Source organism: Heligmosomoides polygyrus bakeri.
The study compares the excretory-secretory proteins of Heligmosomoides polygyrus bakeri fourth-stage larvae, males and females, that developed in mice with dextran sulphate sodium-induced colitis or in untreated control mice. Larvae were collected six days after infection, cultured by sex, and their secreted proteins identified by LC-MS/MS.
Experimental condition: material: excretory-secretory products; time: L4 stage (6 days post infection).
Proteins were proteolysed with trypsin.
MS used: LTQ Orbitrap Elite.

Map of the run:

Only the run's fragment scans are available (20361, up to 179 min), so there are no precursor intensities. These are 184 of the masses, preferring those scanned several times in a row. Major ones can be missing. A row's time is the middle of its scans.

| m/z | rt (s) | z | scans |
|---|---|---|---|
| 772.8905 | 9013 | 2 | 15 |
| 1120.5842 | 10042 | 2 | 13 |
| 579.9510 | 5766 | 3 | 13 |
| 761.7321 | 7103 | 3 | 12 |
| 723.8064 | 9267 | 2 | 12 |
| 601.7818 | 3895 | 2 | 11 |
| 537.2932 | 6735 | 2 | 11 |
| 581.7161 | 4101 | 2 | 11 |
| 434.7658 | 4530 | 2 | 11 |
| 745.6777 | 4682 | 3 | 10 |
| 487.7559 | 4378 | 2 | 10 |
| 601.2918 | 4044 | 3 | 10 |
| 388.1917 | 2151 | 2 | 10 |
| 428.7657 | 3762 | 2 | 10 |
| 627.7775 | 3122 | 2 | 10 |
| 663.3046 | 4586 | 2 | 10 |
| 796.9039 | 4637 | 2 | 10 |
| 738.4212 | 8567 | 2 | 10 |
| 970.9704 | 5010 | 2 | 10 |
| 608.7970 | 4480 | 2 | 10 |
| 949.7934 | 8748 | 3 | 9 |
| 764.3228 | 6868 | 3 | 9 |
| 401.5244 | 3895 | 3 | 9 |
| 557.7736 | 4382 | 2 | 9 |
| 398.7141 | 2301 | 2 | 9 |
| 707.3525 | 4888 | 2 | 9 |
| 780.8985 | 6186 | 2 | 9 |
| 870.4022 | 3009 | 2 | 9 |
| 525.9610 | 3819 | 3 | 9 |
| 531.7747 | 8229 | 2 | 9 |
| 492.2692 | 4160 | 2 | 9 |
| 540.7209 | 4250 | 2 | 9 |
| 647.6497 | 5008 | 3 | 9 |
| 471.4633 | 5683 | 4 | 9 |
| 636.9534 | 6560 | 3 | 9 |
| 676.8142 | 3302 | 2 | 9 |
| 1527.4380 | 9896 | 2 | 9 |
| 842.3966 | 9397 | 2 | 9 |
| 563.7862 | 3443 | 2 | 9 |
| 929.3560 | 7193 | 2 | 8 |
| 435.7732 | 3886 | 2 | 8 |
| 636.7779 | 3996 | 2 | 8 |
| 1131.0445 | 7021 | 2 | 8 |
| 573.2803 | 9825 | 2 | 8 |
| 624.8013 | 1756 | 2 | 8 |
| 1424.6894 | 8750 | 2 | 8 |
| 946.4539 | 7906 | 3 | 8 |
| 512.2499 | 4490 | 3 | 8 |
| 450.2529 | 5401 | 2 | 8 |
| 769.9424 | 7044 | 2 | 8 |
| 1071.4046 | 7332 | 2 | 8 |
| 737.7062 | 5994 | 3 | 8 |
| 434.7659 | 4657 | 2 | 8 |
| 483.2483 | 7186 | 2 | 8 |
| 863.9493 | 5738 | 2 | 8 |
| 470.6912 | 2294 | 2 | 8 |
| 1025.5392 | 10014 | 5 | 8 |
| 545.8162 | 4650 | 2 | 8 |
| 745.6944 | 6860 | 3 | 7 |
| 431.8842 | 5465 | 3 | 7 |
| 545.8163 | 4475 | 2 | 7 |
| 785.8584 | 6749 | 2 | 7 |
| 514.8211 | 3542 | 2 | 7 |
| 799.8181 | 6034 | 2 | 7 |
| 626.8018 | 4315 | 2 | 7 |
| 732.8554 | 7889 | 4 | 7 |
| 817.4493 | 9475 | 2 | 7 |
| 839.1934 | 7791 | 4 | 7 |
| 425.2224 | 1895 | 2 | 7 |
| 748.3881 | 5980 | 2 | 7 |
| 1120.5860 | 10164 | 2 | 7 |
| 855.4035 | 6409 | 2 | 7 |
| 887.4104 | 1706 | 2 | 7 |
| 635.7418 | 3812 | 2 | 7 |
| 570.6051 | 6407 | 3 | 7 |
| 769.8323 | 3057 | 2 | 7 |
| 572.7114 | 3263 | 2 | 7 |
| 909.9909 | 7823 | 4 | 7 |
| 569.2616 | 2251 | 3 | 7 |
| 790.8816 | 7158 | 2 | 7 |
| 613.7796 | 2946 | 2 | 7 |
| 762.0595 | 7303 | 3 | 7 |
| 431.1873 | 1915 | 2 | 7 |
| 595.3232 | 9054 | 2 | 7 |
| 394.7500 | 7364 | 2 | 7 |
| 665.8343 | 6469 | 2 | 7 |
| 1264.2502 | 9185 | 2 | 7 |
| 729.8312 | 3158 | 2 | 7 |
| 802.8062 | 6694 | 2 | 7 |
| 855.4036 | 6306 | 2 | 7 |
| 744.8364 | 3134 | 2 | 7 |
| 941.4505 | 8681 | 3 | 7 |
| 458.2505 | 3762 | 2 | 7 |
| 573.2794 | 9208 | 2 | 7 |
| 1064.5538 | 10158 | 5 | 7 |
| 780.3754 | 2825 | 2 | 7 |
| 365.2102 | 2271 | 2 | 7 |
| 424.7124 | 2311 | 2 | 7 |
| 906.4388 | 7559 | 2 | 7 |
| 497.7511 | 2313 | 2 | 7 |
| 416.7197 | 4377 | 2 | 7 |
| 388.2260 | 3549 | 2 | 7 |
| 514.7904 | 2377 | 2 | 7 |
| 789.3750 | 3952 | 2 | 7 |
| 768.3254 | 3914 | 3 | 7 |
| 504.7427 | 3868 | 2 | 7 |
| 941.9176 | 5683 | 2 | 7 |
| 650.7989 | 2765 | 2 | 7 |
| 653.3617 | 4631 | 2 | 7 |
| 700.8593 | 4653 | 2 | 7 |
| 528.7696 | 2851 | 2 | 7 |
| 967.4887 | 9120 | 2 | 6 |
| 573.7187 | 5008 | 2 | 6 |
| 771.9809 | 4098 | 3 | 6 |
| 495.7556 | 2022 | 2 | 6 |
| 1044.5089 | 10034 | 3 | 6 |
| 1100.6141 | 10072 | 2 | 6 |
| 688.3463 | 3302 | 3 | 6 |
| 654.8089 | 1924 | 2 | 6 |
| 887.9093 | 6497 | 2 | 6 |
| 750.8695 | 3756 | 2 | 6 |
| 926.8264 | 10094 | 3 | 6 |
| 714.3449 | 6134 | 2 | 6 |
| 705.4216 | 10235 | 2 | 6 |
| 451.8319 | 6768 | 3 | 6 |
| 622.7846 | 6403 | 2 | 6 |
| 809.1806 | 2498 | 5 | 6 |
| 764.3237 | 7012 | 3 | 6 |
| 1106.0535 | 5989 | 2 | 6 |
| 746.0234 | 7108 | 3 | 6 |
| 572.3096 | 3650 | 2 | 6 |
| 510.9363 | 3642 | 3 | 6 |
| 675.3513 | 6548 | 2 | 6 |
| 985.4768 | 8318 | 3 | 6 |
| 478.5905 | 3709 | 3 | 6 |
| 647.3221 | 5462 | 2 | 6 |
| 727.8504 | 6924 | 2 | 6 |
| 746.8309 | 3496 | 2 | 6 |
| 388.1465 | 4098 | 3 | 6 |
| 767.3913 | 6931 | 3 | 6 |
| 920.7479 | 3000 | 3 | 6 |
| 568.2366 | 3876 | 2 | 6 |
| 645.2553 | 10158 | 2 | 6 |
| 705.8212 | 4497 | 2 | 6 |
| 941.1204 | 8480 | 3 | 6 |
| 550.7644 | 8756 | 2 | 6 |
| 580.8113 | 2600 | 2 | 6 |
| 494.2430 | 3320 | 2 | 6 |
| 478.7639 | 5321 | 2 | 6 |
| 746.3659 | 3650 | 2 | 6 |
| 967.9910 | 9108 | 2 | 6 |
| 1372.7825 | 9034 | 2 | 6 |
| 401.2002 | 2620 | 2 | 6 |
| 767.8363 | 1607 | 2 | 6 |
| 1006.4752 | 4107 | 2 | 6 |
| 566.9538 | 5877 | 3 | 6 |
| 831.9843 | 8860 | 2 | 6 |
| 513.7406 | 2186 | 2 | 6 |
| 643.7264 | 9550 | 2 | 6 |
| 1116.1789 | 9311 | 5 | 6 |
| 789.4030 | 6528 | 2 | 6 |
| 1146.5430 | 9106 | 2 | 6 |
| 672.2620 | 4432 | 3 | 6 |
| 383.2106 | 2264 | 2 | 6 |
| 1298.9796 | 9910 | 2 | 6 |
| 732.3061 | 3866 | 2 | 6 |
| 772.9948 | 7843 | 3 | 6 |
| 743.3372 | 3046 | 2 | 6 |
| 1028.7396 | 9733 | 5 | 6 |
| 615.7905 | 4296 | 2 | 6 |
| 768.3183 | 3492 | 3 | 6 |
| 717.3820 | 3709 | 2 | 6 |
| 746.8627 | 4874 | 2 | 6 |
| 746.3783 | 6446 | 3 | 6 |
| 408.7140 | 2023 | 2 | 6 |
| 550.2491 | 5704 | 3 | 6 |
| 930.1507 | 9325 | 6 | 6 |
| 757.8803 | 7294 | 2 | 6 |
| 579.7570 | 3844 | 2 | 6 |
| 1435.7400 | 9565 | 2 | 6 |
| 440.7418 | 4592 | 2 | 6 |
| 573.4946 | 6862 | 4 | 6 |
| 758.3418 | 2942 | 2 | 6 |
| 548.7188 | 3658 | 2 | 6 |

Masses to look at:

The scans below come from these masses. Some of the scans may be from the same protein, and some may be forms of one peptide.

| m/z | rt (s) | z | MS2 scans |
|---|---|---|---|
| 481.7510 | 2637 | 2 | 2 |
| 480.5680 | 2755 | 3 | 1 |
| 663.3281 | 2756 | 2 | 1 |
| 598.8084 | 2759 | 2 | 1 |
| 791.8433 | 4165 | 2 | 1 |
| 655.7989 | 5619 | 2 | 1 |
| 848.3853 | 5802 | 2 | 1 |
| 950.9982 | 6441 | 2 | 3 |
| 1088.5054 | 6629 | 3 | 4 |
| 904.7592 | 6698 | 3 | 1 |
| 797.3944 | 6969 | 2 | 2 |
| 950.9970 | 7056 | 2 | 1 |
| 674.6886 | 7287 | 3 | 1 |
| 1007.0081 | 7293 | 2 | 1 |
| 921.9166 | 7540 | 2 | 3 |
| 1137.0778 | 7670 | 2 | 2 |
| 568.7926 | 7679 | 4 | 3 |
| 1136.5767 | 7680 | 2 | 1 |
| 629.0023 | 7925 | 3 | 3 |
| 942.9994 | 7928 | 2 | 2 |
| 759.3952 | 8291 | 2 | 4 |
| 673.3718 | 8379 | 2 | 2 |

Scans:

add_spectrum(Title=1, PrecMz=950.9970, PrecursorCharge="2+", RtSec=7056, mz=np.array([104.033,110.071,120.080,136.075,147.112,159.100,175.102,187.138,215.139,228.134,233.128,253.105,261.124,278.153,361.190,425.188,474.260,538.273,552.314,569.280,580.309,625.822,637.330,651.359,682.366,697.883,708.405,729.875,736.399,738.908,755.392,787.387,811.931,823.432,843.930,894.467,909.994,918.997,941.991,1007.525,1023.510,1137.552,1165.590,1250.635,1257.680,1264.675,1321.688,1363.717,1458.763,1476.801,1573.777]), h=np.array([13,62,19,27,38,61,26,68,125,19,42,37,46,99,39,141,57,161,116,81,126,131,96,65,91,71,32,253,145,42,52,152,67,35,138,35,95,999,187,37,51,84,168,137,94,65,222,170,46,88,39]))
Ion assignments: y1 +K 147.112; y2 +M 278.153; y3 +M(ox) 425.188; y4 +L 538.273; y5 +I 651.359; y8 +ENI 1007.525; y10 +SA 1165.590; y11 +V 1264.675; y12 +G 1321.688; y13 2+ +H 729.875; y14 +D 1573.777; y14 2+ 787.387; y15 2+ +I 843.930; b2 +TL 215.139; b5 +IDH 580.309; b6 +G 637.330; b7 +V 736.399; b8 +S 823.432; b9 +A 894.467; b10 +E 1023.510; b11 +N 1137.552; b11 2+ 569.280; b12 +I 1250.635; b12 2+ 625.822; b13 +I 1363.717; b13 2+ 682.366; b14 +L 1476.801; b14 2+ 738.908; y2-NH3 261.124; y3-CH4SO 361.190; y12-CH4SO 1257.680; y14-CH4SO 2+ 755.392; y15-CH4SO 2+ 811.931; a5 552.314; a7 708.405; precursor-CH4SO 2+ 918.997; precursor-H2O 2+ 941.991; internal NI 228.134; imm(H) 110.071
Peptide: TLIDHGVSAENIILM(ox)MK
Match confidence: fairly confident
Close rivals: TLIDHGVSAENIILMM(ox)K - doubtful
Too few site-determining ions to place the modification firmly.
Protein: legumain (A0A8L8JU57)

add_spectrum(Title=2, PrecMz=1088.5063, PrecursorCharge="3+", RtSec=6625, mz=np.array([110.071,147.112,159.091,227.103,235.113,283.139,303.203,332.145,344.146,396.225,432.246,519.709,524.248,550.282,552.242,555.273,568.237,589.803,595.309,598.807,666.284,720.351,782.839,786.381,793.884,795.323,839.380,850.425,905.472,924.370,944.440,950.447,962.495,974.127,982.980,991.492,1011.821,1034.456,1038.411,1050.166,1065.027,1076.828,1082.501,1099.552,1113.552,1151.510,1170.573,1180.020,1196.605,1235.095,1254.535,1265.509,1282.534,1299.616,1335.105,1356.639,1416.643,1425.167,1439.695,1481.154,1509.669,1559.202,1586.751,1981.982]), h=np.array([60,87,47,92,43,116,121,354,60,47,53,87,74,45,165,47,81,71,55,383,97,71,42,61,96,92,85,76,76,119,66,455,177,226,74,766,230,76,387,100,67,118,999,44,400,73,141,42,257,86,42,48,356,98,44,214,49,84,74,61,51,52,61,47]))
Ion assignments: y1 +K 147.112; y3 +GV 303.203; y4 +E 432.246; y5 +Y 595.309; y8 +PNV 905.472; y9 +G 962.495; y10 +H 1099.552; y10 2+ 550.282; y11 +P 1196.605; y11 2+ 598.807; y13 +NE 1439.695; y13 2+ 720.351; y14 +F 1586.751; y14 2+ 793.884; y15 2+ +L 850.425; y18 +PGQ 1981.982; y18 2+ 991.492; y19 2+ +F 1065.027; y20 2+ +P 1113.552; y21 2+ +N 1170.573; y22 2+ +E 1235.095; y23 2+ +E 1299.616; y24 2+ +N 1356.639; y25 2+ +H 1425.167; y26 3+ +A 974.127; y27 3+ +I 1011.821; y28 3+ +D 1050.166; b3 +DDI 344.146; b5 +AH 552.242; b6 +N 666.284; b7 +E 795.323; b8 +E 924.370; b9 +N 1038.411; b9 2+ 519.709; b10 2+ +P 568.237; b11 +F 1282.534; b14 2+ +PGQ 782.839; b15 2+ +L 839.380; b18 2+ +FNE 1034.456; b20 2+ +PH 1151.510; b21 2+ +G 1180.020; b24 2+ +PNV 1335.105; b25 2+ +Y 1416.643; b26 2+ +E 1481.154; b27 2+ +G 1509.669; b28 2+ +V 1559.202; y11-H2O 2+ 589.803; y18-NH3 2+ 982.980; b11-NH3 1265.509; a5 524.248; a11 1254.535; precursor-H2O 3+ 1082.501; internal EP 227.103; internal PGQ 283.139; internal PGQL 396.225; imm(H) 110.071
Peptide: DDIAHNEENPFPGQLFNEPHGPNVYEGVK
Match confidence: confident
Protein: legumain (A0A8L8JU57)

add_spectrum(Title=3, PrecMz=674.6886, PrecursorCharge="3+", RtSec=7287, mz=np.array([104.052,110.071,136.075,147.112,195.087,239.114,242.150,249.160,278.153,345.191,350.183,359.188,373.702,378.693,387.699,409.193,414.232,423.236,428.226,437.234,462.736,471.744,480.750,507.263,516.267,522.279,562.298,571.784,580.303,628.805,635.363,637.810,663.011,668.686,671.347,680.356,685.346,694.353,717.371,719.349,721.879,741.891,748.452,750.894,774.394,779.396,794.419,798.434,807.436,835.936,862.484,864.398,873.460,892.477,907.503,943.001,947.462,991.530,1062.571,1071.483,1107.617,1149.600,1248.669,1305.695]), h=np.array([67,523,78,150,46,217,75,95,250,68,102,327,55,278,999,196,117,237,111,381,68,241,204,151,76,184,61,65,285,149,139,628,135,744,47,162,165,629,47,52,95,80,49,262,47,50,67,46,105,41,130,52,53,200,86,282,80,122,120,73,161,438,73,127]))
Ion assignments: y1 +K 147.112; y2 +M 278.153; y3 +M 409.193; y4 +L 522.279; y5 +I 635.363; y6 +I 748.452; y7 +N 862.484; y8 +E 991.530; y9 +A 1062.571; y10 +S 1149.600; y11 +V 1248.669; y12 +G 1305.695; y13 2+ +H 721.879; y14 2+ +D 779.396; y15 2+ +I 835.936; y16 2+ +L 892.477; y17 2+ +T 943.001; b2 +HT 239.114; b6 717.371; b6 2+ 359.188; b7 +G 774.394; b7 2+ 387.699; b8 +V 873.460; b8 2+ 437.234; b9 2+ +S 480.750; b10 2+ +A 516.267; b12 2+ +EN 637.810; b13 2+ +I 694.353; b14 2+ +I 750.894; b15 2+ +L 807.436; y7-NH3 2+ 423.236; b5-H2O 562.298; b6-H2O 2+ 350.183; b7-H2O 2+ 378.693; b8-H2O 2+ 428.226; b9-H2O 2+ 471.744; b10-H2O 2+ 507.263; b11-H2O 2+ 571.784; b12-H2O 2+ 628.805; b13-H2O 2+ 685.346; b14-H2O 2+ 741.891; b15-H2O 2+ 798.434; precursor-H2O 3+ 668.686; internal HG 195.087; imm(M) 104.052; imm(H) 110.071
Peptide: HTLIDHGVSAENIILMMK
Match confidence: confident
Protein: legumain (A0A8L8JU57)

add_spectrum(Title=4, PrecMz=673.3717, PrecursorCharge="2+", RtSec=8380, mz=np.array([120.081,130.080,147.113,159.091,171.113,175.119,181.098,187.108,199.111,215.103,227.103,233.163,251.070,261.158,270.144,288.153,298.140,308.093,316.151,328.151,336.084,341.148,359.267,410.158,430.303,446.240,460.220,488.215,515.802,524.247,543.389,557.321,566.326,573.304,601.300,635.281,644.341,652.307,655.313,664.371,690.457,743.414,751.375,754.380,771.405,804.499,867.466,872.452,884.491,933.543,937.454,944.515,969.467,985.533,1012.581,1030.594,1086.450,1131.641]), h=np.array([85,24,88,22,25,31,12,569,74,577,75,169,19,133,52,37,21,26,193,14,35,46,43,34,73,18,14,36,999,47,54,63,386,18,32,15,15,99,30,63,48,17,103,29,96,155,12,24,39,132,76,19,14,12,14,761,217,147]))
Ion assignments: y1 +K 147.113; y3 +VL 359.267; y4 +A 430.303; y5 +L 543.389; y6 +F 690.457; y7 +N 804.499; y8 +E 933.543; y9 +P 1030.594; y9 2+ 515.802; y10 +T 1131.641; y10 2+ 566.326; b2 +DV 215.103; b3 +T 316.151; y9-H2O 1012.581; y10-H2O 2+ 557.321; b3-H2O 298.140; b9-H2O 969.467; a2 187.108; a3 288.153; precursor-H2O 2+ 664.371; internal AV 171.113; internal PE 227.103; internal TPE 328.151; internal PEN 341.148; internal NFLA 446.240; internal PENF 488.215; internal PENFL 601.300; imm(F) 120.081
Peptide: DVTPENFLAVLK
Match confidence: confident
Protein: legumain (A0A8L8JU57)

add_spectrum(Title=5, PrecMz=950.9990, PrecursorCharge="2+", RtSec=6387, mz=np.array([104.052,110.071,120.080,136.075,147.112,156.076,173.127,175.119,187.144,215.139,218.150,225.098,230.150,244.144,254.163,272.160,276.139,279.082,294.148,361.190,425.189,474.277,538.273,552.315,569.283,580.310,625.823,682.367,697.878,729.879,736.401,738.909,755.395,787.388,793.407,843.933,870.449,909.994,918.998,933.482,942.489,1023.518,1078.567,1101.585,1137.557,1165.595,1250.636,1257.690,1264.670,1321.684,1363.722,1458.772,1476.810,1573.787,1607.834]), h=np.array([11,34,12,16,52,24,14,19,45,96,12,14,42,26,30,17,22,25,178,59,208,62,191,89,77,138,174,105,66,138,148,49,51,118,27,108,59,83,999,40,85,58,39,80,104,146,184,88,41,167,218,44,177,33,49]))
Same precursor as scan 1, but 11 min earlier. A modification may sit on another residue here, which would move the fragments between the two sites. Recurring here: scan 1's y4, y10, y11, y12, y13 2+, y14, y14 2+ and y15 2+.
Ion assignments: y1 +K 147.112; y2 +M(ox) 294.148; y3 +M 425.189; y4 +L 538.273; y9 1078.567; y10 +S 1165.595; y11 +V 1264.670; y12 +G 1321.684; y13 2+ +H 729.879; y14 +D 1573.787; y14 2+ 787.388; y15 2+ +I 843.933; b2 +TL 215.139; b5 +IDH 580.310; b7 +GV 736.401; b10 +SAE 1023.518; b11 +N 1137.557; b11 2+ 569.283; b12 +I 1250.636; b12 2+ 625.823; b13 +I 1363.722; b13 2+ 682.367; b14 +L 1476.810; b14 2+ 738.909; b15 +M 1607.834; y2-CH4SO 230.150; y2-H2O 276.139; y3-CH4SO 361.190; y4-CH4SO 474.277; y12-CH4SO 1257.690; y13-CH4SO 2+ 697.878; y14-CH4SO 2+ 755.395; a2 187.144; a5 552.315; precursor-CH4SO 2+ 918.998; precursor-NH3 2+ 942.489; internal MM(ox) 279.082; imm(M) 104.052; imm(H) 110.071
Peptide: TLIDHGVSAENIILMM(ox)K
Match confidence: confident
Protein: legumain (A0A8L8JU57)

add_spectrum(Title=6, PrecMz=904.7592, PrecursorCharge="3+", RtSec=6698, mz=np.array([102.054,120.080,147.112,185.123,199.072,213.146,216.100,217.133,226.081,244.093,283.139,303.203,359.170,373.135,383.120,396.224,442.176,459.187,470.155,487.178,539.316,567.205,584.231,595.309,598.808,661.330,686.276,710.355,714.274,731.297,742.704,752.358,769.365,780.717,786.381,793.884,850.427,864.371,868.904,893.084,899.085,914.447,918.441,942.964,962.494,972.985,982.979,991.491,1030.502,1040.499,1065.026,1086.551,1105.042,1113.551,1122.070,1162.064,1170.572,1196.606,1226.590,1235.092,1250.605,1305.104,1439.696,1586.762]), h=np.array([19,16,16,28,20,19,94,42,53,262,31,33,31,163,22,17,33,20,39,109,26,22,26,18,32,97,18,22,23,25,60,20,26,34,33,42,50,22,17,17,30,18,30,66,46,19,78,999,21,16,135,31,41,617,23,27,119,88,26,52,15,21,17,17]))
Compared with scan 2, this peptide measures about 551.24 Da lighter. Shared peaks include scan 2's y14, y14 2+, y15 2+, y18 2+, y19 2+, y20 2+, y21 2+ and y22 2+. Moved by the same mass: that scan's b8 to 373.135 (b3 here), b9 to 487.178 (b4 here), b11 to 731.297 (b6 here).
Ion assignments: y1 +K 147.112; y3 +GV 303.203; y5 +YE 595.309; y9 962.494; y11 +PH 1196.606; y11 2+ 598.808; y13 +NE 1439.696; y14 +F 1586.762; y14 2+ 793.884; y15 2+ +L 850.427; y16 2+ +Q 914.447; y17 2+ +G 942.964; y18 2+ +P 991.491; y19 2+ +F 1065.026; y20 2+ +P 1113.551; y21 2+ +N 1170.572; y21 3+ 780.717; y22 2+ +E 1235.092; b2 +NE 244.093; b3 +E 373.135; b4 +N 487.178; b5 +P 584.231; b6 +F 731.297; y18-NH3 2+ 982.979; y20-NH3 2+ 1105.042; y21-NH3 2+ 1162.064; y22-NH3 2+ 1226.590; b2-H2O 226.081; b4-NH3 470.155; b5-NH3 567.205; b6-NH3 714.274; a2 216.100; a4 459.187; precursor-NH3 3+ 899.085; internal PGQ 283.139; internal NPF 359.170; internal PGQL 396.224; imm(E) 102.054; imm(F) 120.080
Peptide: NEENPFPGQLFNEPHGPNVYEGVK
Match confidence: confident
Protein: legumain (A0A8L8JU57)

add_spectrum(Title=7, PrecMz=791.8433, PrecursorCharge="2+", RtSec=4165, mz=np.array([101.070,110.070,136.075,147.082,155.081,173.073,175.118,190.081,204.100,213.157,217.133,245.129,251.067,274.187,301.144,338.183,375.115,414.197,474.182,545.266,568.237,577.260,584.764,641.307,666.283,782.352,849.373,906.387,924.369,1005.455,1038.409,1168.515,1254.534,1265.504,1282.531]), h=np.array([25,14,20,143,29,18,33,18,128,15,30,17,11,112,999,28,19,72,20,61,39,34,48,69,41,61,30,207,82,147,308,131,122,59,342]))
Against scan 2, this peptide measures about 1680.83 Da lighter. Recurring here: scan 2's b6, b8, b9, b10 2+ and b11. Moved by the same mass, divided by the ion's charge: that scan's y25 2+ to 584.764 (y10 2+ here).
Ion assignments: y2 +GQ 204.100; y5 +PFP 545.266; y10 1168.515; y10 2+ 584.764; b6 666.283; b8 +EE 924.369; b9 +N 1038.409; b10 2+ +P 568.237; b11 +F 1282.531; b11-NH3 1265.504; a11 1254.534; imm(Q) 101.070; imm(H) 110.070
Peptide: DDIAHNEENPFPGQ
Match confidence: confident
Protein: legumain (A0A8L8JU57)

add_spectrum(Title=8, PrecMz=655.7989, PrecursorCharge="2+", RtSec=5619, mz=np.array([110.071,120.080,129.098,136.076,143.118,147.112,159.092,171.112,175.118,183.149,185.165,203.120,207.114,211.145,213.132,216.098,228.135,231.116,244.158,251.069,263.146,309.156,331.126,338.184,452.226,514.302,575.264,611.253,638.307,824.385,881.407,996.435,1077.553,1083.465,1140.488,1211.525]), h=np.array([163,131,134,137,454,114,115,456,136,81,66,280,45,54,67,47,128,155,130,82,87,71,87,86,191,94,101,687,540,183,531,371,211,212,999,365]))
Ion assignments: y1 +R 175.118; y2 +Y 338.184; y3 +N 452.226; y4 +W 638.307; y5 +W 824.385; y6 +G 881.407; y7 +D 996.435; y8 +S 1083.465; y9 +G 1140.488; y10 +A 1211.525; b2 +VA 171.112; b3 +G 228.135; a2 143.118; internal AGS 216.098; internal AGSD 331.126; imm(Y) 136.076; imm(W) 159.092
Peptide: VAGSDGWWNYR
Match confidence: confident
Protein: legumain (A0A8L8JU57)

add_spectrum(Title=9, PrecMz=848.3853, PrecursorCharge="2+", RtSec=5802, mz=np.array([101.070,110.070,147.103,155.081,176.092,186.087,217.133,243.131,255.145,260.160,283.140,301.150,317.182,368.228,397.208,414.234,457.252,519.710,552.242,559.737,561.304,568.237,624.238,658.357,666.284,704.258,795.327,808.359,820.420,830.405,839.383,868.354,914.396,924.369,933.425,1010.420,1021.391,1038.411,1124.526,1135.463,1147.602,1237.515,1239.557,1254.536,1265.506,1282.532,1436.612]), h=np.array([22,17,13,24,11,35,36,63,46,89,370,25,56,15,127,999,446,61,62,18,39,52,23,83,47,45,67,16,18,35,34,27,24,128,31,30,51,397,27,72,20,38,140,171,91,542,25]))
Against scan 7, this peptide measures about 113.08 Da heavier. The peaks in common include that scan's b6, b8, b9, b10 2+ and b11. Moved by the same mass: scan 7's y2 to 317.182 (y3 here), y5 to 658.357 (y6 here).
Ion assignments: y2 +QL 260.160; y3 +G 317.182; y4 +P 414.234; y5 +F 561.304; y6 +P 658.357; b5 552.242; b6 +N 666.284; b7 +E 795.327; b8 +E 924.369; b9 +N 1038.411; b9 2+ 519.710; b10 +P 1135.463; b10 2+ 568.237; b11 +F 1282.532; b13 +PG 1436.612; y2-NH3 243.131; y4-NH3 397.208; b9-NH3 1021.391; b11-NH3 1265.506; a9 1010.420; a11 1254.536; precursor-H2O 2+ 839.383; internal PG 155.081; internal GQ 186.087; internal PGQ 283.140; imm(Q) 101.070; imm(H) 110.070
Peptide: DDIAHNEENPFPGQL
Match confidence: confident
Protein: legumain (A0A8L8JU57)

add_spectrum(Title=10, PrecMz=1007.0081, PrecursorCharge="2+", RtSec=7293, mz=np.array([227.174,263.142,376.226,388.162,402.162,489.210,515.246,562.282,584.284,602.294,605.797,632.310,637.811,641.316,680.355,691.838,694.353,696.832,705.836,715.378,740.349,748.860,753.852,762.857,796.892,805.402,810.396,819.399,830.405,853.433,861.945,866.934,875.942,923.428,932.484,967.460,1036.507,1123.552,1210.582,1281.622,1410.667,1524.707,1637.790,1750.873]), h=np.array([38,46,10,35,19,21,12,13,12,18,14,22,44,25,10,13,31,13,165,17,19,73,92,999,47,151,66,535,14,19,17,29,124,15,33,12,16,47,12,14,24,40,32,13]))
Ion assignments: y2 +LM 263.142; y3 +I 376.226; b3 +SYH 388.162; b4 +T 489.210; b5 +L 602.294; b6 +I 715.378; b7 +D 830.405; b8 +H 967.460; b10 +GV 1123.552; b10 2+ 562.282; b11 +S 1210.582; b11 2+ 605.797; b12 +A 1281.622; b12 2+ 641.316; b13 +E 1410.667; b13 2+ 705.836; b14 +N 1524.707; b14 2+ 762.857; b15 +I 1637.790; b15 2+ 819.399; b16 +I 1750.873; b16 2+ 875.942; b17 2+ +L 932.484; b5-H2O 584.284; b12-H2O 2+ 632.310; b13-H2O 2+ 696.832; b14-H2O 2+ 753.852; b15-H2O 2+ 810.396; b16-H2O 2+ 866.934; internal LI 227.174; internal SAEN 402.162
Peptide: SYHTLIDHGVSAENIILM
Match confidence: confident
Protein: legumain (A0A8L8JU57)

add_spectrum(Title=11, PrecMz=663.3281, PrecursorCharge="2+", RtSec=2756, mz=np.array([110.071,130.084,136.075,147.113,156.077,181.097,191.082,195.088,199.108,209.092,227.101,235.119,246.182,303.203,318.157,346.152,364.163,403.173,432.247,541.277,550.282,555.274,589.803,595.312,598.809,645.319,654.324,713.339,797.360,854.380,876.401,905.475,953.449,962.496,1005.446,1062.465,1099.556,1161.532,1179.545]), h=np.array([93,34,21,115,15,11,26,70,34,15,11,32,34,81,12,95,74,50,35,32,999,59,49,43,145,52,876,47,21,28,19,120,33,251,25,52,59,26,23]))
Against scan 6, the neutral mass is about 1386.61 Da lighter. Shared peaks include that scan's y1, y3, y5, y9 and y11 2+.
Ion assignments: y1 +K 147.113; y2 +V 246.182; y3 +G 303.203; y4 +E 432.247; y5 +Y 595.312; y8 +PNV 905.475; y9 +G 962.496; y10 +H 1099.556; y10 2+ 550.282; y11 2+ +P 598.809; b2 +EP 227.101; b3 +H 364.163; b11 1179.545; y10-H2O 2+ 541.277; y11-H2O 2+ 589.803; b2-H2O 209.092; b3-H2O 346.152; b4-H2O 403.173; b7-H2O 713.339; b8-H2O 876.401; b9-H2O 1005.446; b10-H2O 1062.465; b11-H2O 1161.532; a2 199.108; precursor-H2O 2+ 654.324; internal HG 195.088; internal PH 235.119; imm(H) 110.071; imm(Y) 136.075
Peptide: EPHGPNVYEGVK
Match confidence: confident
Protein: legumain (A0A8L8JU57)

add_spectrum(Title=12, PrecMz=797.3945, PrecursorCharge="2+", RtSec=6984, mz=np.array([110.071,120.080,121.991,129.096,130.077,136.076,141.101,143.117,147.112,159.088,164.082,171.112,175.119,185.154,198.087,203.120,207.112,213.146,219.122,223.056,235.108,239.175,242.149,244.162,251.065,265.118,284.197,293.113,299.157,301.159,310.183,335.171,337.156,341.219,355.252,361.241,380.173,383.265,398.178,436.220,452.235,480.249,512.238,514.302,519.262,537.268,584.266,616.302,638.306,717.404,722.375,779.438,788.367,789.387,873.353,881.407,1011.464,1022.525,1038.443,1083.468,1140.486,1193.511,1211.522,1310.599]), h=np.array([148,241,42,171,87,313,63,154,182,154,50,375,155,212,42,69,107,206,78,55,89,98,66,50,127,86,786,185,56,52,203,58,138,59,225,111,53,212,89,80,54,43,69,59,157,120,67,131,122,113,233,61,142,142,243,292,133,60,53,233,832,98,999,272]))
Relative to scan 8, this peptide measures about 283.19 Da heavier. Recurring here: scan 8's y1, y4, y6, y8, y9 and y10.
Ion assignments: y1 +R 175.119; y4 +WNY 638.306; y6 +GW 881.407; y8 +SD 1083.468; y9 +G 1140.486; y10 +A 1211.522; y11 +V 1310.599; b2 +AV 171.112; b3 +L 284.197; b4 +V 383.265; y10-H2O 1193.511; a2 143.117; internal LVAG 341.219; imm(Y) 136.076
Peptide: AVLVAGSDGWWNYR
Match confidence: confident
Protein: legumain (A0A8L8JU57)

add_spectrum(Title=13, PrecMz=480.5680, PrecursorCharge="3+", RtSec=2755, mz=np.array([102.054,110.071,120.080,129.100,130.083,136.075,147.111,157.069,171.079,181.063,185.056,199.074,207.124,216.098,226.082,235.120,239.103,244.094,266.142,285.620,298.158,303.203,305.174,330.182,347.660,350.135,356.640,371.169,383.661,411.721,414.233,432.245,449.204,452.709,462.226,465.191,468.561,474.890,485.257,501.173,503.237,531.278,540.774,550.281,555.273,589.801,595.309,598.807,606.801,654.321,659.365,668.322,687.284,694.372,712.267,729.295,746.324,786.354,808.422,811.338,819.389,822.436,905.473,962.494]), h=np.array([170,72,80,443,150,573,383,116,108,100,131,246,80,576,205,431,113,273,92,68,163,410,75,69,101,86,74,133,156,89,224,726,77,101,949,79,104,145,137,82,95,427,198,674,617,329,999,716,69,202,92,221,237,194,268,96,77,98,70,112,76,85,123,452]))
Against scan 11, this peptide measures about 114.04 Da heavier. Shared peaks include that scan's y1, y3, y4, y5, y8, y9, y10 2+ and y11 2+.
Ion assignments: y1 +K 147.111; y3 +GV 303.203; y4 +E 432.245; y5 +Y 595.309; y5 2+ 298.158; y6 +V 694.372; y7 +N 808.422; y8 +P 905.473; y9 +G 962.494; y10 2+ +H 550.281; y11 2+ +P 598.807; b2 +NE 244.094; b7 746.324; y4-H2O 414.233; y11-H2O 2+ 589.801; y12-H2O 2+ 654.321; b2-H2O 226.082; b7-NH3 729.295; a2 216.098; precursor-NH3 3+ 474.890; internal PH-CO 207.124; internal PH 235.120; internal YEG 350.135; internal VYEG 449.204; internal PHGPN 503.237; imm(E) 102.054; imm(H) 110.071; imm(Y) 136.075
Peptide: NEPHGPNVYEGVK
Match confidence: confident
Protein: legumain (A0A8L8JU57)

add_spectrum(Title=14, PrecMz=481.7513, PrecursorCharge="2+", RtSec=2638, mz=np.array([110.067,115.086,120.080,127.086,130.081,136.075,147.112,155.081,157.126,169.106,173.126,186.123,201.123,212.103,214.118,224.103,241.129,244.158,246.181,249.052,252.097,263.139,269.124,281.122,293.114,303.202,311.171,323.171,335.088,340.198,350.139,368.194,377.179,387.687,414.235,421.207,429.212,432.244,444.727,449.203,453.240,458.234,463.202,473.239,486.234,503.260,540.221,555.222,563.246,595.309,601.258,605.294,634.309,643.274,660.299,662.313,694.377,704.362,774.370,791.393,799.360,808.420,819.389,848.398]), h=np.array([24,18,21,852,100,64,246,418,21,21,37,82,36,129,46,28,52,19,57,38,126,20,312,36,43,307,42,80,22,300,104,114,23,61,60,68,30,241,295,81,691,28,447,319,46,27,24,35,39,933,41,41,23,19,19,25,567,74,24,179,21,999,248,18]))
Against scan 11, the neutral mass is about 363.15 Da lighter. The peaks in common include that scan's y1, y2, y3, y4 and y5.
Ion assignments: y1 +K 147.112; y2 +V 246.181; y3 +G 303.202; y4 +E 432.244; y5 +Y 595.309; y6 +V 694.377; y7 +N 808.420; y8 2+ +P 453.240; b2 +GP 155.081; b3 +N 269.124; b4 +V 368.194; b6 +YE 660.299; y4-H2O 414.235; y7-NH3 791.393; y8-NH3 2+ 444.727; b3-NH3 252.097; b6-NH3 643.274; b8-NH3 799.360; a2 127.086; a3 241.129; a4 340.198; precursor-NH3 2+ 473.239; internal NV-CO 186.123; internal PN 212.103; internal NV 214.118; internal VY 263.139; internal YE 293.114; internal PNV 311.171; internal NVY 377.179; internal VYEG 449.203; imm(Y) 136.075
Peptide: GPNVYEGVK
Match confidence: confident
Protein: legumain (A0A8L8JU57)

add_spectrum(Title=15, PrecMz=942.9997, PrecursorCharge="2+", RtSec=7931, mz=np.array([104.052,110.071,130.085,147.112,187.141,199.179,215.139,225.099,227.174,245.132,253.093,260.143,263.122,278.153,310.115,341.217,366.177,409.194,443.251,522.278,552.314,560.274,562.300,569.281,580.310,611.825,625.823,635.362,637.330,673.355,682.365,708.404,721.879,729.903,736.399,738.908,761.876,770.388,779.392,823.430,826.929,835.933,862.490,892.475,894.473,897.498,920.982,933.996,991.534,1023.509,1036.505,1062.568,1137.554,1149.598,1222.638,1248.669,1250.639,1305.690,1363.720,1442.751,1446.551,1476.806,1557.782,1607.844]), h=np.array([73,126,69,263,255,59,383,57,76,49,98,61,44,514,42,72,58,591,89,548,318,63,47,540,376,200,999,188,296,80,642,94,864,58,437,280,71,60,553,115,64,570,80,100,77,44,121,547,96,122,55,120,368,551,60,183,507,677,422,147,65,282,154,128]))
Relative to scan 1, this peptide measures about 15.99 Da lighter. The peaks in common include that scan's b12, b12 2+, b13, b13 2+, b14, b14 2+, y1 and y2. Shifted by that mass: scan 1's y3 to 409.194, y4 to 522.278, y5 to 635.362, y8 to 991.534, y10 to 1149.598.
Ion assignments: y1 +K 147.112; y2 +M 278.153; y3 +M 409.194; y4 +L 522.278; y5 +I 635.362; y7 +NI 862.490; y8 +E 991.534; y9 +A 1062.568; y10 +S 1149.598; y11 +V 1248.669; y12 +G 1305.690; y13 +H 1442.751; y13 2+ 721.879; y14 +D 1557.782; y14 2+ 779.392; y15 2+ +I 835.933; y16 2+ +L 892.475; b2 +TL 215.139; b4 +ID 443.251; b5 +H 580.310; b6 +G 637.330; b7 +V 736.399; b8 +S 823.430; b9 +A 894.473; b10 +E 1023.509; b11 +N 1137.554; b11 2+ 569.281; b12 +I 1250.639; b12 2+ 625.823; b13 +I 1363.720; b13 2+ 682.365; b14 +L 1476.806; b14 2+ 738.908; b15 +M 1607.844; y1-NH3 130.085; y2-H2O 260.143; y14-H2O 2+ 770.388; y15-H2O 2+ 826.929; b5-H2O 562.300; b11-H2O 2+ 560.274; b13-H2O 2+ 673.355; b14-H2O 2+ 729.903; a5 552.314; a7 708.404; a12 1222.638; precursor-H2O 2+ 933.996; internal LI-CO 199.179; internal DH-CO 225.099; internal LI 227.174; internal LM 245.132; internal DH 253.093; internal DHG 310.115; internal NII 341.217; internal IDH 366.177; imm(M) 104.052; imm(H) 110.071
Peptide: TLIDHGVSAENIILMMK
Match confidence: confident
Protein: legumain (A0A8L8JU57)

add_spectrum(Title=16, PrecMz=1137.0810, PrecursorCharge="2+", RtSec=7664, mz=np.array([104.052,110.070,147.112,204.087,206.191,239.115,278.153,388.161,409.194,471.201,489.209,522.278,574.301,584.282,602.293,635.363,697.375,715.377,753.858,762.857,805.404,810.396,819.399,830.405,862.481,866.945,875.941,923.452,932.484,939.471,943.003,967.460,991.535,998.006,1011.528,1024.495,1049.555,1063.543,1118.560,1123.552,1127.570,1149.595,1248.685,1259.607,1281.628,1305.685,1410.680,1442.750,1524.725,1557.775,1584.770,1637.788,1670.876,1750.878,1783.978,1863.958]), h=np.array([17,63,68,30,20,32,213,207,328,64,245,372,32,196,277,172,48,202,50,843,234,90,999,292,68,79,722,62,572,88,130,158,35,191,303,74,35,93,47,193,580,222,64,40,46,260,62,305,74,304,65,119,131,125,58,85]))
Ion assignments: y1 +K 147.112; y2 +M 278.153; y3 +M 409.194; y4 +L 522.278; y5 +I 635.363; y7 +NI 862.481; y8 +E 991.535; y10 +SA 1149.595; y12 +GV 1305.685; y13 +H 1442.750; y14 +D 1557.775; y15 +I 1670.876; y17 2+ +TL 943.003; y18 2+ +H 1011.528; b3 +SYH 388.161; b4 +T 489.209; b5 +L 602.293; b6 +I 715.377; b7 +D 830.405; b8 +H 967.460; b9 +G 1024.495; b10 +V 1123.552; b12 +SA 1281.628; b13 +E 1410.680; b14 +N 1524.725; b14 2+ 762.857; b15 +I 1637.788; b15 2+ 819.399; b16 +I 1750.878; b16 2+ 875.941; b17 +L 1863.958; b17 2+ 932.484; b18 2+ +M 998.006; b4-H2O 471.201; b5-H2O 584.282; b6-H2O 697.375; b14-H2O 2+ 753.858; b15-H2O 2+ 810.396; b16-H2O 2+ 866.945; a5 574.301; a8 939.471; precursor-H2O 2+ 1127.570; internal HT 239.115; imm(M) 104.052; imm(H) 110.070
Peptide: SYHTLIDHGVSAENIILMMK via the M+1 peak
Match confidence: confident
Protein: legumain (A0A8L8JU57)

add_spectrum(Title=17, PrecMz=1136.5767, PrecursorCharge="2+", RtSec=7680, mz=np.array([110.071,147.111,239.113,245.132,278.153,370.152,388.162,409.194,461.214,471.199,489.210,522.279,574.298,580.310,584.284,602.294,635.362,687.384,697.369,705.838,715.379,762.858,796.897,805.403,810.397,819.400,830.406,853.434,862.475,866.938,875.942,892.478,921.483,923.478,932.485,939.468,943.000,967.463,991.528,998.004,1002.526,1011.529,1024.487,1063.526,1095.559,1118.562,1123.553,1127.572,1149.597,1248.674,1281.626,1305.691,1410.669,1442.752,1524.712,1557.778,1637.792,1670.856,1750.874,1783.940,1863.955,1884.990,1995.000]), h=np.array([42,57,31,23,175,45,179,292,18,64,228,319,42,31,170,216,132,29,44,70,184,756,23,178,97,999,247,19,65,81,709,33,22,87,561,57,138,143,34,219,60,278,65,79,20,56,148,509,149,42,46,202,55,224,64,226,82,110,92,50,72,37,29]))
Against scan 3, the neutral mass is about 250.09 Da heavier. Shared peaks include that scan's y4, y5, y8, y10, y11, y12, y16 2+ and y17 2+. Shifted by that mass, divided by the ion's charge: scan 3's b2 to 489.210 (b4 here), b6 to 967.463 (b8 here), b7 to 1024.487 (b9 here), b8 to 1123.553 (b10 here), b12 2+ to 762.858 (b14 2+ here).
Ion assignments: y1 +K 147.111; y2 +M 278.153; y3 +M 409.194; y4 +L 522.279; y5 +I 635.362; y8 +ENI 991.528; y10 +SA 1149.597; y11 +V 1248.674; y12 +G 1305.691; y13 +H 1442.752; y14 +D 1557.778; y15 +I 1670.856; y16 +L 1783.940; y16 2+ 892.478; y17 +T 1884.990; y17 2+ 943.000; y18 2+ +H 1011.529; b3 +SYH 388.162; b4 +T 489.210; b5 +L 602.294; b6 +I 715.379; b7 +D 830.406; b8 +H 967.463; b9 +G 1024.487; b10 +V 1123.553; b12 +SA 1281.626; b13 +E 1410.669; b13 2+ 705.838; b14 +N 1524.712; b14 2+ 762.858; b15 +I 1637.792; b15 2+ 819.400; b16 +I 1750.874; b16 2+ 875.942; b17 +L 1863.955; b17 2+ 932.485; b18 +M 1995.000; b18 2+ 998.004; b19 2+ +M 1063.526; y18-H2O 2+ 1002.526; b3-H2O 370.152; b4-H2O 471.199; b5-H2O 584.284; b6-H2O 697.369; b15-H2O 2+ 810.397; b16-H2O 2+ 866.938; b17-H2O 2+ 923.478; a4 461.214; a5 574.298; a6 687.384; a8 939.468; a10 1095.559; precursor-H2O 2+ 1127.572; internal HT 239.113; internal LM 245.132; imm(H) 110.071
Peptide: SYHTLIDHGVSAENIILMMK
Match confidence: confident
Protein: legumain (A0A8L8JU57)

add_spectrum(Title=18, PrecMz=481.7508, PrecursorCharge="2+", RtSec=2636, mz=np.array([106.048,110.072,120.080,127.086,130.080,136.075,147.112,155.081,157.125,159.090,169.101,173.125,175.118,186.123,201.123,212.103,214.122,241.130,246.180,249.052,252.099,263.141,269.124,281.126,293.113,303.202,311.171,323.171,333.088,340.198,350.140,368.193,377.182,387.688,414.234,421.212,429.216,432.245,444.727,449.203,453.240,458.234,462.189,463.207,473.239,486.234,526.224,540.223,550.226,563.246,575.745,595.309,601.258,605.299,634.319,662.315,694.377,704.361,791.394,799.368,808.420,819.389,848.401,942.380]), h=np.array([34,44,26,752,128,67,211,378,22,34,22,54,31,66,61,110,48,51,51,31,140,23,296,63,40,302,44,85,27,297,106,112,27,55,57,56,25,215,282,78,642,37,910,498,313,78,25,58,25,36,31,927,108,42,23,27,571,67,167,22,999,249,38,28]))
The same precursor as scan 14 and at about the same time. Shared peaks include scan 14's y1, y2, y3, y4, y5, y6, y7 and y8 2+.
Ion assignments: y1 +K 147.112; y2 +V 246.180; y3 +G 303.202; y4 +E 432.245; y5 +Y 595.309; y6 +V 694.377; y7 +N 808.420; y8 2+ +P 453.240; b2 +GP 155.081; b3 +N 269.124; b4 +V 368.193; y4-H2O 414.234; y7-NH3 791.394; y8-NH3 2+ 444.727; b3-NH3 252.099; b8-NH3 799.368; a2 127.086; a3 241.130; a4 340.198; precursor-NH3 2+ 473.239; internal PN 212.103; internal VY 263.141; internal YE 293.113; internal PNV 311.171; internal NVY 377.182; internal VYEG 449.203; imm(Y) 136.075
Peptide: GPNVYEGVK
Match confidence: confident
Protein: legumain (A0A8L8JU57)

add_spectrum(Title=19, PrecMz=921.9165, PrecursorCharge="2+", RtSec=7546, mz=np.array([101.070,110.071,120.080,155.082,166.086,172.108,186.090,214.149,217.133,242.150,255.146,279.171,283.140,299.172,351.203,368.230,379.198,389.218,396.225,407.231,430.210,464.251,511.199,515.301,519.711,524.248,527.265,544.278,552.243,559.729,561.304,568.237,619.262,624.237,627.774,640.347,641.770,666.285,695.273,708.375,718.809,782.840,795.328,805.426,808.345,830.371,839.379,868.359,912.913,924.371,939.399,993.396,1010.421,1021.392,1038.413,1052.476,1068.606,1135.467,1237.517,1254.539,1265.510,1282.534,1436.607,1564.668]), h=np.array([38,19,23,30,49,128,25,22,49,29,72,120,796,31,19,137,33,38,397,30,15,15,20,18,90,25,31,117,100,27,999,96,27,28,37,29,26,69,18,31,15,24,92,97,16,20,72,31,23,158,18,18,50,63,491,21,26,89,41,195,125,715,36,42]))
Relative to scan 9, this peptide measures about 147.06 Da heavier. Recurring here: scan 9's b7, b8, b9, b9 2+, b10, b10 2+, b11 and b13. Moved by the same mass: scan 9's y2 to 407.231 (y3 here), y3 to 464.251 (y4 here), y4 to 561.304 (y5 here), y5 to 708.375 (y6 here), y6 to 805.426 (y7 here).
Ion assignments: y1 +F 166.086; y2 +L 279.171; y3 +Q 407.231; y4 +G 464.251; y5 +P 561.304; y6 +F 708.375; y7 +P 805.426; b5 552.243; b6 +N 666.285; b7 +E 795.328; b8 +E 924.371; b9 +N 1038.413; b9 2+ 519.711; b10 +P 1135.467; b10 2+ 568.237; b11 +F 1282.534; b11 2+ 641.770; b13 +PG 1436.607; b13 2+ 718.809; b14 +Q 1564.668; b14 2+ 782.840; b15 2+ +L 839.379; y3-H2O 389.218; y5-NH3 544.278; b9-NH3 1021.392; b9-NH3 2+ 511.199; b10-NH3 2+ 559.729; b11-NH3 1265.510; b15-H2O 2+ 830.371; a5 524.248; a9 1010.421; a11 1254.539; precursor-H2O 2+ 912.913; internal PG 155.082; internal QL 242.150; internal PGQ 283.140; internal GQL 299.172; internal PGQL 396.225; internal FPGQ 430.210; internal PFPGQ 527.265; internal PFPGQL 640.347; imm(Q) 101.070; imm(H) 110.071; imm(F) 120.080
Peptide: DDIAHNEENPFPGQLF
Match confidence: confident
Protein: legumain (A0A8L8JU57)

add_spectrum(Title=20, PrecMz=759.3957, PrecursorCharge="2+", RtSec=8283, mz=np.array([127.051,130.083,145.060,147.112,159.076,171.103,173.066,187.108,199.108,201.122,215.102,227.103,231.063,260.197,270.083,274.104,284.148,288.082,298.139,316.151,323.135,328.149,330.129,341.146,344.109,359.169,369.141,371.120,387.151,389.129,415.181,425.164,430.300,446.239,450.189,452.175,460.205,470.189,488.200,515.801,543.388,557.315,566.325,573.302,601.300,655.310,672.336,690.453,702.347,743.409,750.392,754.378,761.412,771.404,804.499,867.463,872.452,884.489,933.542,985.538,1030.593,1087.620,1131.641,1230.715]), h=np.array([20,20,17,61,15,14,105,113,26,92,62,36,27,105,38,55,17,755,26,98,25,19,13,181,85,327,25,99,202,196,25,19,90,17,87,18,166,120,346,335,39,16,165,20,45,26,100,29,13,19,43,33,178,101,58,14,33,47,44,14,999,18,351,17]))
Relative to scan 4, the neutral mass is about 172.05 Da heavier. Shared peaks include scan 4's y5, y6, y7, y8, y9, y9 2+, y10 and y10 2+. Shifted by that mass: scan 4's b2 to 387.151 (b4 here), b3 to 488.200 (b5 here).
Ion assignments: y1 +K 147.112; y2 +L 260.197; y4 +AV 430.300; y5 +L 543.388; y6 +F 690.453; y7 +N 804.499; y8 +E 933.542; y9 +P 1030.593; y9 2+ 515.801; y10 +T 1131.641; y10 2+ 566.325; y11 +V 1230.715; b3 +GDD 288.082; b4 +V 387.151; b5 +T 488.200; y10-H2O 2+ 557.315; b4-H2O 369.141; b5-H2O 470.189; a2 145.060; a5 460.205; precursor-H2O 2+ 750.392; internal DV-CO 187.108; internal TP 199.108; internal VT 201.122; internal DV 215.102; internal PE 227.103; internal DD 231.063; internal DVT-H2O 298.139; internal DVT 316.151; internal PEN-H2O 323.135; internal TPE 328.149; internal DDV 330.129; internal PEN 341.146; internal NFLA 446.239; internal PENFL 601.300; internal PENFLA 672.336
Peptide: GDDVTPENFLAVLK
Match confidence: confident
Protein: legumain (A0A8L8JU57)

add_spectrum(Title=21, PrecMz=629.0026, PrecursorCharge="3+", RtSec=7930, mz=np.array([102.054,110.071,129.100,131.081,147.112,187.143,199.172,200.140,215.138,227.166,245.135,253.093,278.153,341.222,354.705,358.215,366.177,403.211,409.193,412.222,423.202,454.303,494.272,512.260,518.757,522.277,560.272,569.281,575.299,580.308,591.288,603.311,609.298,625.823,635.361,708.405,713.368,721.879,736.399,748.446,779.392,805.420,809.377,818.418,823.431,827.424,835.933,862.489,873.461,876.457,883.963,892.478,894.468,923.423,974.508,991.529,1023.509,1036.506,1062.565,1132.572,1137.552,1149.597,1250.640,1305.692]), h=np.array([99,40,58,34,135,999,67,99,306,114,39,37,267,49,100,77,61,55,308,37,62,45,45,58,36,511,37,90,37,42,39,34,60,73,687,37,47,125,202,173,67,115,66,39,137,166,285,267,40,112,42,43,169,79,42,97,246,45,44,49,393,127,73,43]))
Same neutral mass as scan 15, at another charge and at about the same time. The peaks in common include that scan's y8, y9, y10, y12, y13 2+, y14 2+, y15 2+ and y16 2+.
Ion assignments: y1 +K 147.112; y2 +M 278.153; y3 +M 409.193; y4 +L 522.277; y5 +I 635.361; y6 +I 748.446; y7 +N 862.489; y8 +E 991.529; y9 +A 1062.565; y10 +S 1149.597; y10 2+ 575.299; y12 +GV 1305.692; y13 2+ +H 721.879; y14 2+ +D 779.392; y15 2+ +I 835.933; y16 2+ +L 892.478; b2 +TL 215.138; b5 +IDH 580.308; b7 +GV 736.399; b8 +S 823.431; b8 2+ 412.222; b9 +A 894.468; b10 +E 1023.509; b10 2+ 512.260; b11 +N 1137.552; b11 2+ 569.281; b12 +I 1250.640; b12 2+ 625.823; y8-NH3 974.508; y10-NH3 1132.572; y13-NH3 2+ 713.368; y15-NH3 2+ 827.424; y16-NH3 2+ 883.963; b8-H2O 805.420; b8-H2O 2+ 403.211; b9-H2O 876.457; b11-H2O 2+ 560.272; a2 187.143; a7 708.405; internal DH 253.093; internal ILM 358.215; internal IDH 366.177; internal IDHG 423.202; internal NIIL 454.303; imm(E) 102.054; imm(H) 110.071
Peptide: TLIDHGVSAENIILMMK
Match confidence: confident
Protein: legumain (A0A8L8JU57)

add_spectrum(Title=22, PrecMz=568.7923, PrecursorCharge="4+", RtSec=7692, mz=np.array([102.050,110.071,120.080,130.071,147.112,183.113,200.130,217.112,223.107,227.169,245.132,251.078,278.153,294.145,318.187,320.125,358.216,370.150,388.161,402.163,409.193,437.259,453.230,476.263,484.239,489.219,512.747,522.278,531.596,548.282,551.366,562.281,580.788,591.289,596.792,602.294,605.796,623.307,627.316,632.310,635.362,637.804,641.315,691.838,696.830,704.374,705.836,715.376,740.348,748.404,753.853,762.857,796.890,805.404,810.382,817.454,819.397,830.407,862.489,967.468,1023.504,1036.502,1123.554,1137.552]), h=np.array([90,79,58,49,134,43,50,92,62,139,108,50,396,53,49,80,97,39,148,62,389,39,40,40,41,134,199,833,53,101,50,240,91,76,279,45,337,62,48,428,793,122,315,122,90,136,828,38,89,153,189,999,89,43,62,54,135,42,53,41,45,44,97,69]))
Same neutral mass as scan 17, in a different charge state and at about the same time. The peaks in common include scan 17's b13 2+, b14 2+, b15 2+, y1, y2, y3, y4 and y5.
Ion assignments: y1 +K 147.112; y2 +M 278.153; y3 +M 409.193; y4 +L 522.278; y5 +I 635.362; y5 2+ 318.187; y7 +NI 862.489; b3 +SYH 388.161; b5 +TL 602.294; b6 +I 715.376; b7 +D 830.407; b8 +H 967.468; b8 2+ 484.239; b9 2+ +G 512.747; b10 +V 1123.554; b10 2+ 562.281; b11 2+ +S 605.796; b12 2+ +A 641.315; b13 2+ +E 705.836; b14 2+ +N 762.857; b15 2+ +I 819.397; b3-H2O 370.150; b11-H2O 2+ 596.792; b12-H2O 2+ 632.310; b13-H2O 2+ 696.830; b14-H2O 2+ 753.853; a2 223.107; internal LM 245.132; internal ILM 358.216; internal SAEN 402.163; imm(H) 110.071
Peptide: SYHTLIDHGVSAENIILMMK
Match confidence: confident
Protein: legumain (A0A8L8JU57)

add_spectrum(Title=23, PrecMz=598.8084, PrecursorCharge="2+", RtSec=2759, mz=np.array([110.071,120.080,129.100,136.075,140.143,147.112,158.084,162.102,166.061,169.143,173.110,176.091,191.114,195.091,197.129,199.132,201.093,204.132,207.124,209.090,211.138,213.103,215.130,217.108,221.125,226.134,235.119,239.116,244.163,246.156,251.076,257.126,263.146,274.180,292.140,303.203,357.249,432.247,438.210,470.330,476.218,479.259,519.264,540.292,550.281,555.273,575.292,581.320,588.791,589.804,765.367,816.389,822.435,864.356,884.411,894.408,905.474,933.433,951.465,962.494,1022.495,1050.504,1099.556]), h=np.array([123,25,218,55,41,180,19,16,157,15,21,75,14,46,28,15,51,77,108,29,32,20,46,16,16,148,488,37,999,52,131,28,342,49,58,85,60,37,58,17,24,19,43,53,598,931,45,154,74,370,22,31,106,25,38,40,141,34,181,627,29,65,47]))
Relative to scan 11, this peptide measures about 129.04 Da lighter. Shared peaks include scan 11's y1, y3, y4, y8, y9, y10 and y10 2+. Shifted by that mass: scan 11's b3 to 235.119 (b2 here), b11 to 1050.504 (b10 here).
Ion assignments: y1 +K 147.112; y3 +GV 303.203; y4 +E 432.247; y8 905.474; y9 +G 962.494; y10 +H 1099.556; y10 2+ 550.281; b2 +PH 235.119; b3 +G 292.140; b7 765.367; b8 +E 894.408; b9 2+ +G 476.218; b10 +V 1050.504; b2-H2O 217.108; a2 207.124; precursor-H2O 2+ 589.804; imm(H) 110.071; imm(Y) 136.075
Peptide: PHGPNVYEGVK
Match confidence: confident
Protein: legumain (A0A8L8JU57)

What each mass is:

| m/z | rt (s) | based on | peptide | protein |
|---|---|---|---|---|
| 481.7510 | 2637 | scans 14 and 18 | GPNVYEGVK | legumain (A0A8L8JU57) |
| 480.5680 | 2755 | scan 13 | NEPHGPNVYEGVK | legumain (A0A8L8JU57) |
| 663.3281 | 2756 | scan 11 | EPHGPNVYEGVK | legumain (A0A8L8JU57) |
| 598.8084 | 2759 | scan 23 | PHGPNVYEGVK | legumain (A0A8L8JU57) |
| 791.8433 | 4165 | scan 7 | DDIAHNEENPFPGQ | legumain (A0A8L8JU57) |
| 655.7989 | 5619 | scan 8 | VAGSDGWWNYR | legumain (A0A8L8JU57) |
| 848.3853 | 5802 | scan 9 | DDIAHNEENPFPGQL | legumain (A0A8L8JU57) |
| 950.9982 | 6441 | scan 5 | TLIDHGVSAENIILMM(ox)K | legumain (A0A8L8JU57) |
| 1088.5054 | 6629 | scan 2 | DDIAHNEENPFPGQLFNEPHGPNVYEGVK | legumain (A0A8L8JU57) |
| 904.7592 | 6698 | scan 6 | NEENPFPGQLFNEPHGPNVYEGVK | legumain (A0A8L8JU57) |
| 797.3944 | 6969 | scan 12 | AVLVAGSDGWWNYR | legumain (A0A8L8JU57) |
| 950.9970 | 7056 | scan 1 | TLIDHGVSAENIILM(ox)MK (site uncertain) | legumain (A0A8L8JU57) |
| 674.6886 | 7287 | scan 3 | HTLIDHGVSAENIILMMK | legumain (A0A8L8JU57) |
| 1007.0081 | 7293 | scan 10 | SYHTLIDHGVSAENIILM | legumain (A0A8L8JU57) |
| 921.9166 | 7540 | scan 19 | DDIAHNEENPFPGQLF | legumain (A0A8L8JU57) |
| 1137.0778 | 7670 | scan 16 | SYHTLIDHGVSAENIILMMK via the M+1 peak | legumain (A0A8L8JU57) |
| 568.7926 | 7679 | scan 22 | SYHTLIDHGVSAENIILMMK | legumain (A0A8L8JU57) |
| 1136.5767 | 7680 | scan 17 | SYHTLIDHGVSAENIILMMK | legumain (A0A8L8JU57) |
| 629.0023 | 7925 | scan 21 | TLIDHGVSAENIILMMK | legumain (A0A8L8JU57) |
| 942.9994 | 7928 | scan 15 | TLIDHGVSAENIILMMK | legumain (A0A8L8JU57) |
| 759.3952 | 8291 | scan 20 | GDDVTPENFLAVLK | legumain (A0A8L8JU57) |
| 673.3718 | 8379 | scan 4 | DVTPENFLAVLK | legumain (A0A8L8JU57) |

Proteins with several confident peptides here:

- Scans 1, 2, 3, 4, 5, 6, 7, 8, 9, 10, 11, 12, 13, 14, 15, 16, 17, 18, 19, 20, 21, 22 and 23: 17 peptides of legumain (A0A8L8JU57). These scans cover residues 11-24, 61-109 and 119-132 of its 398 residues.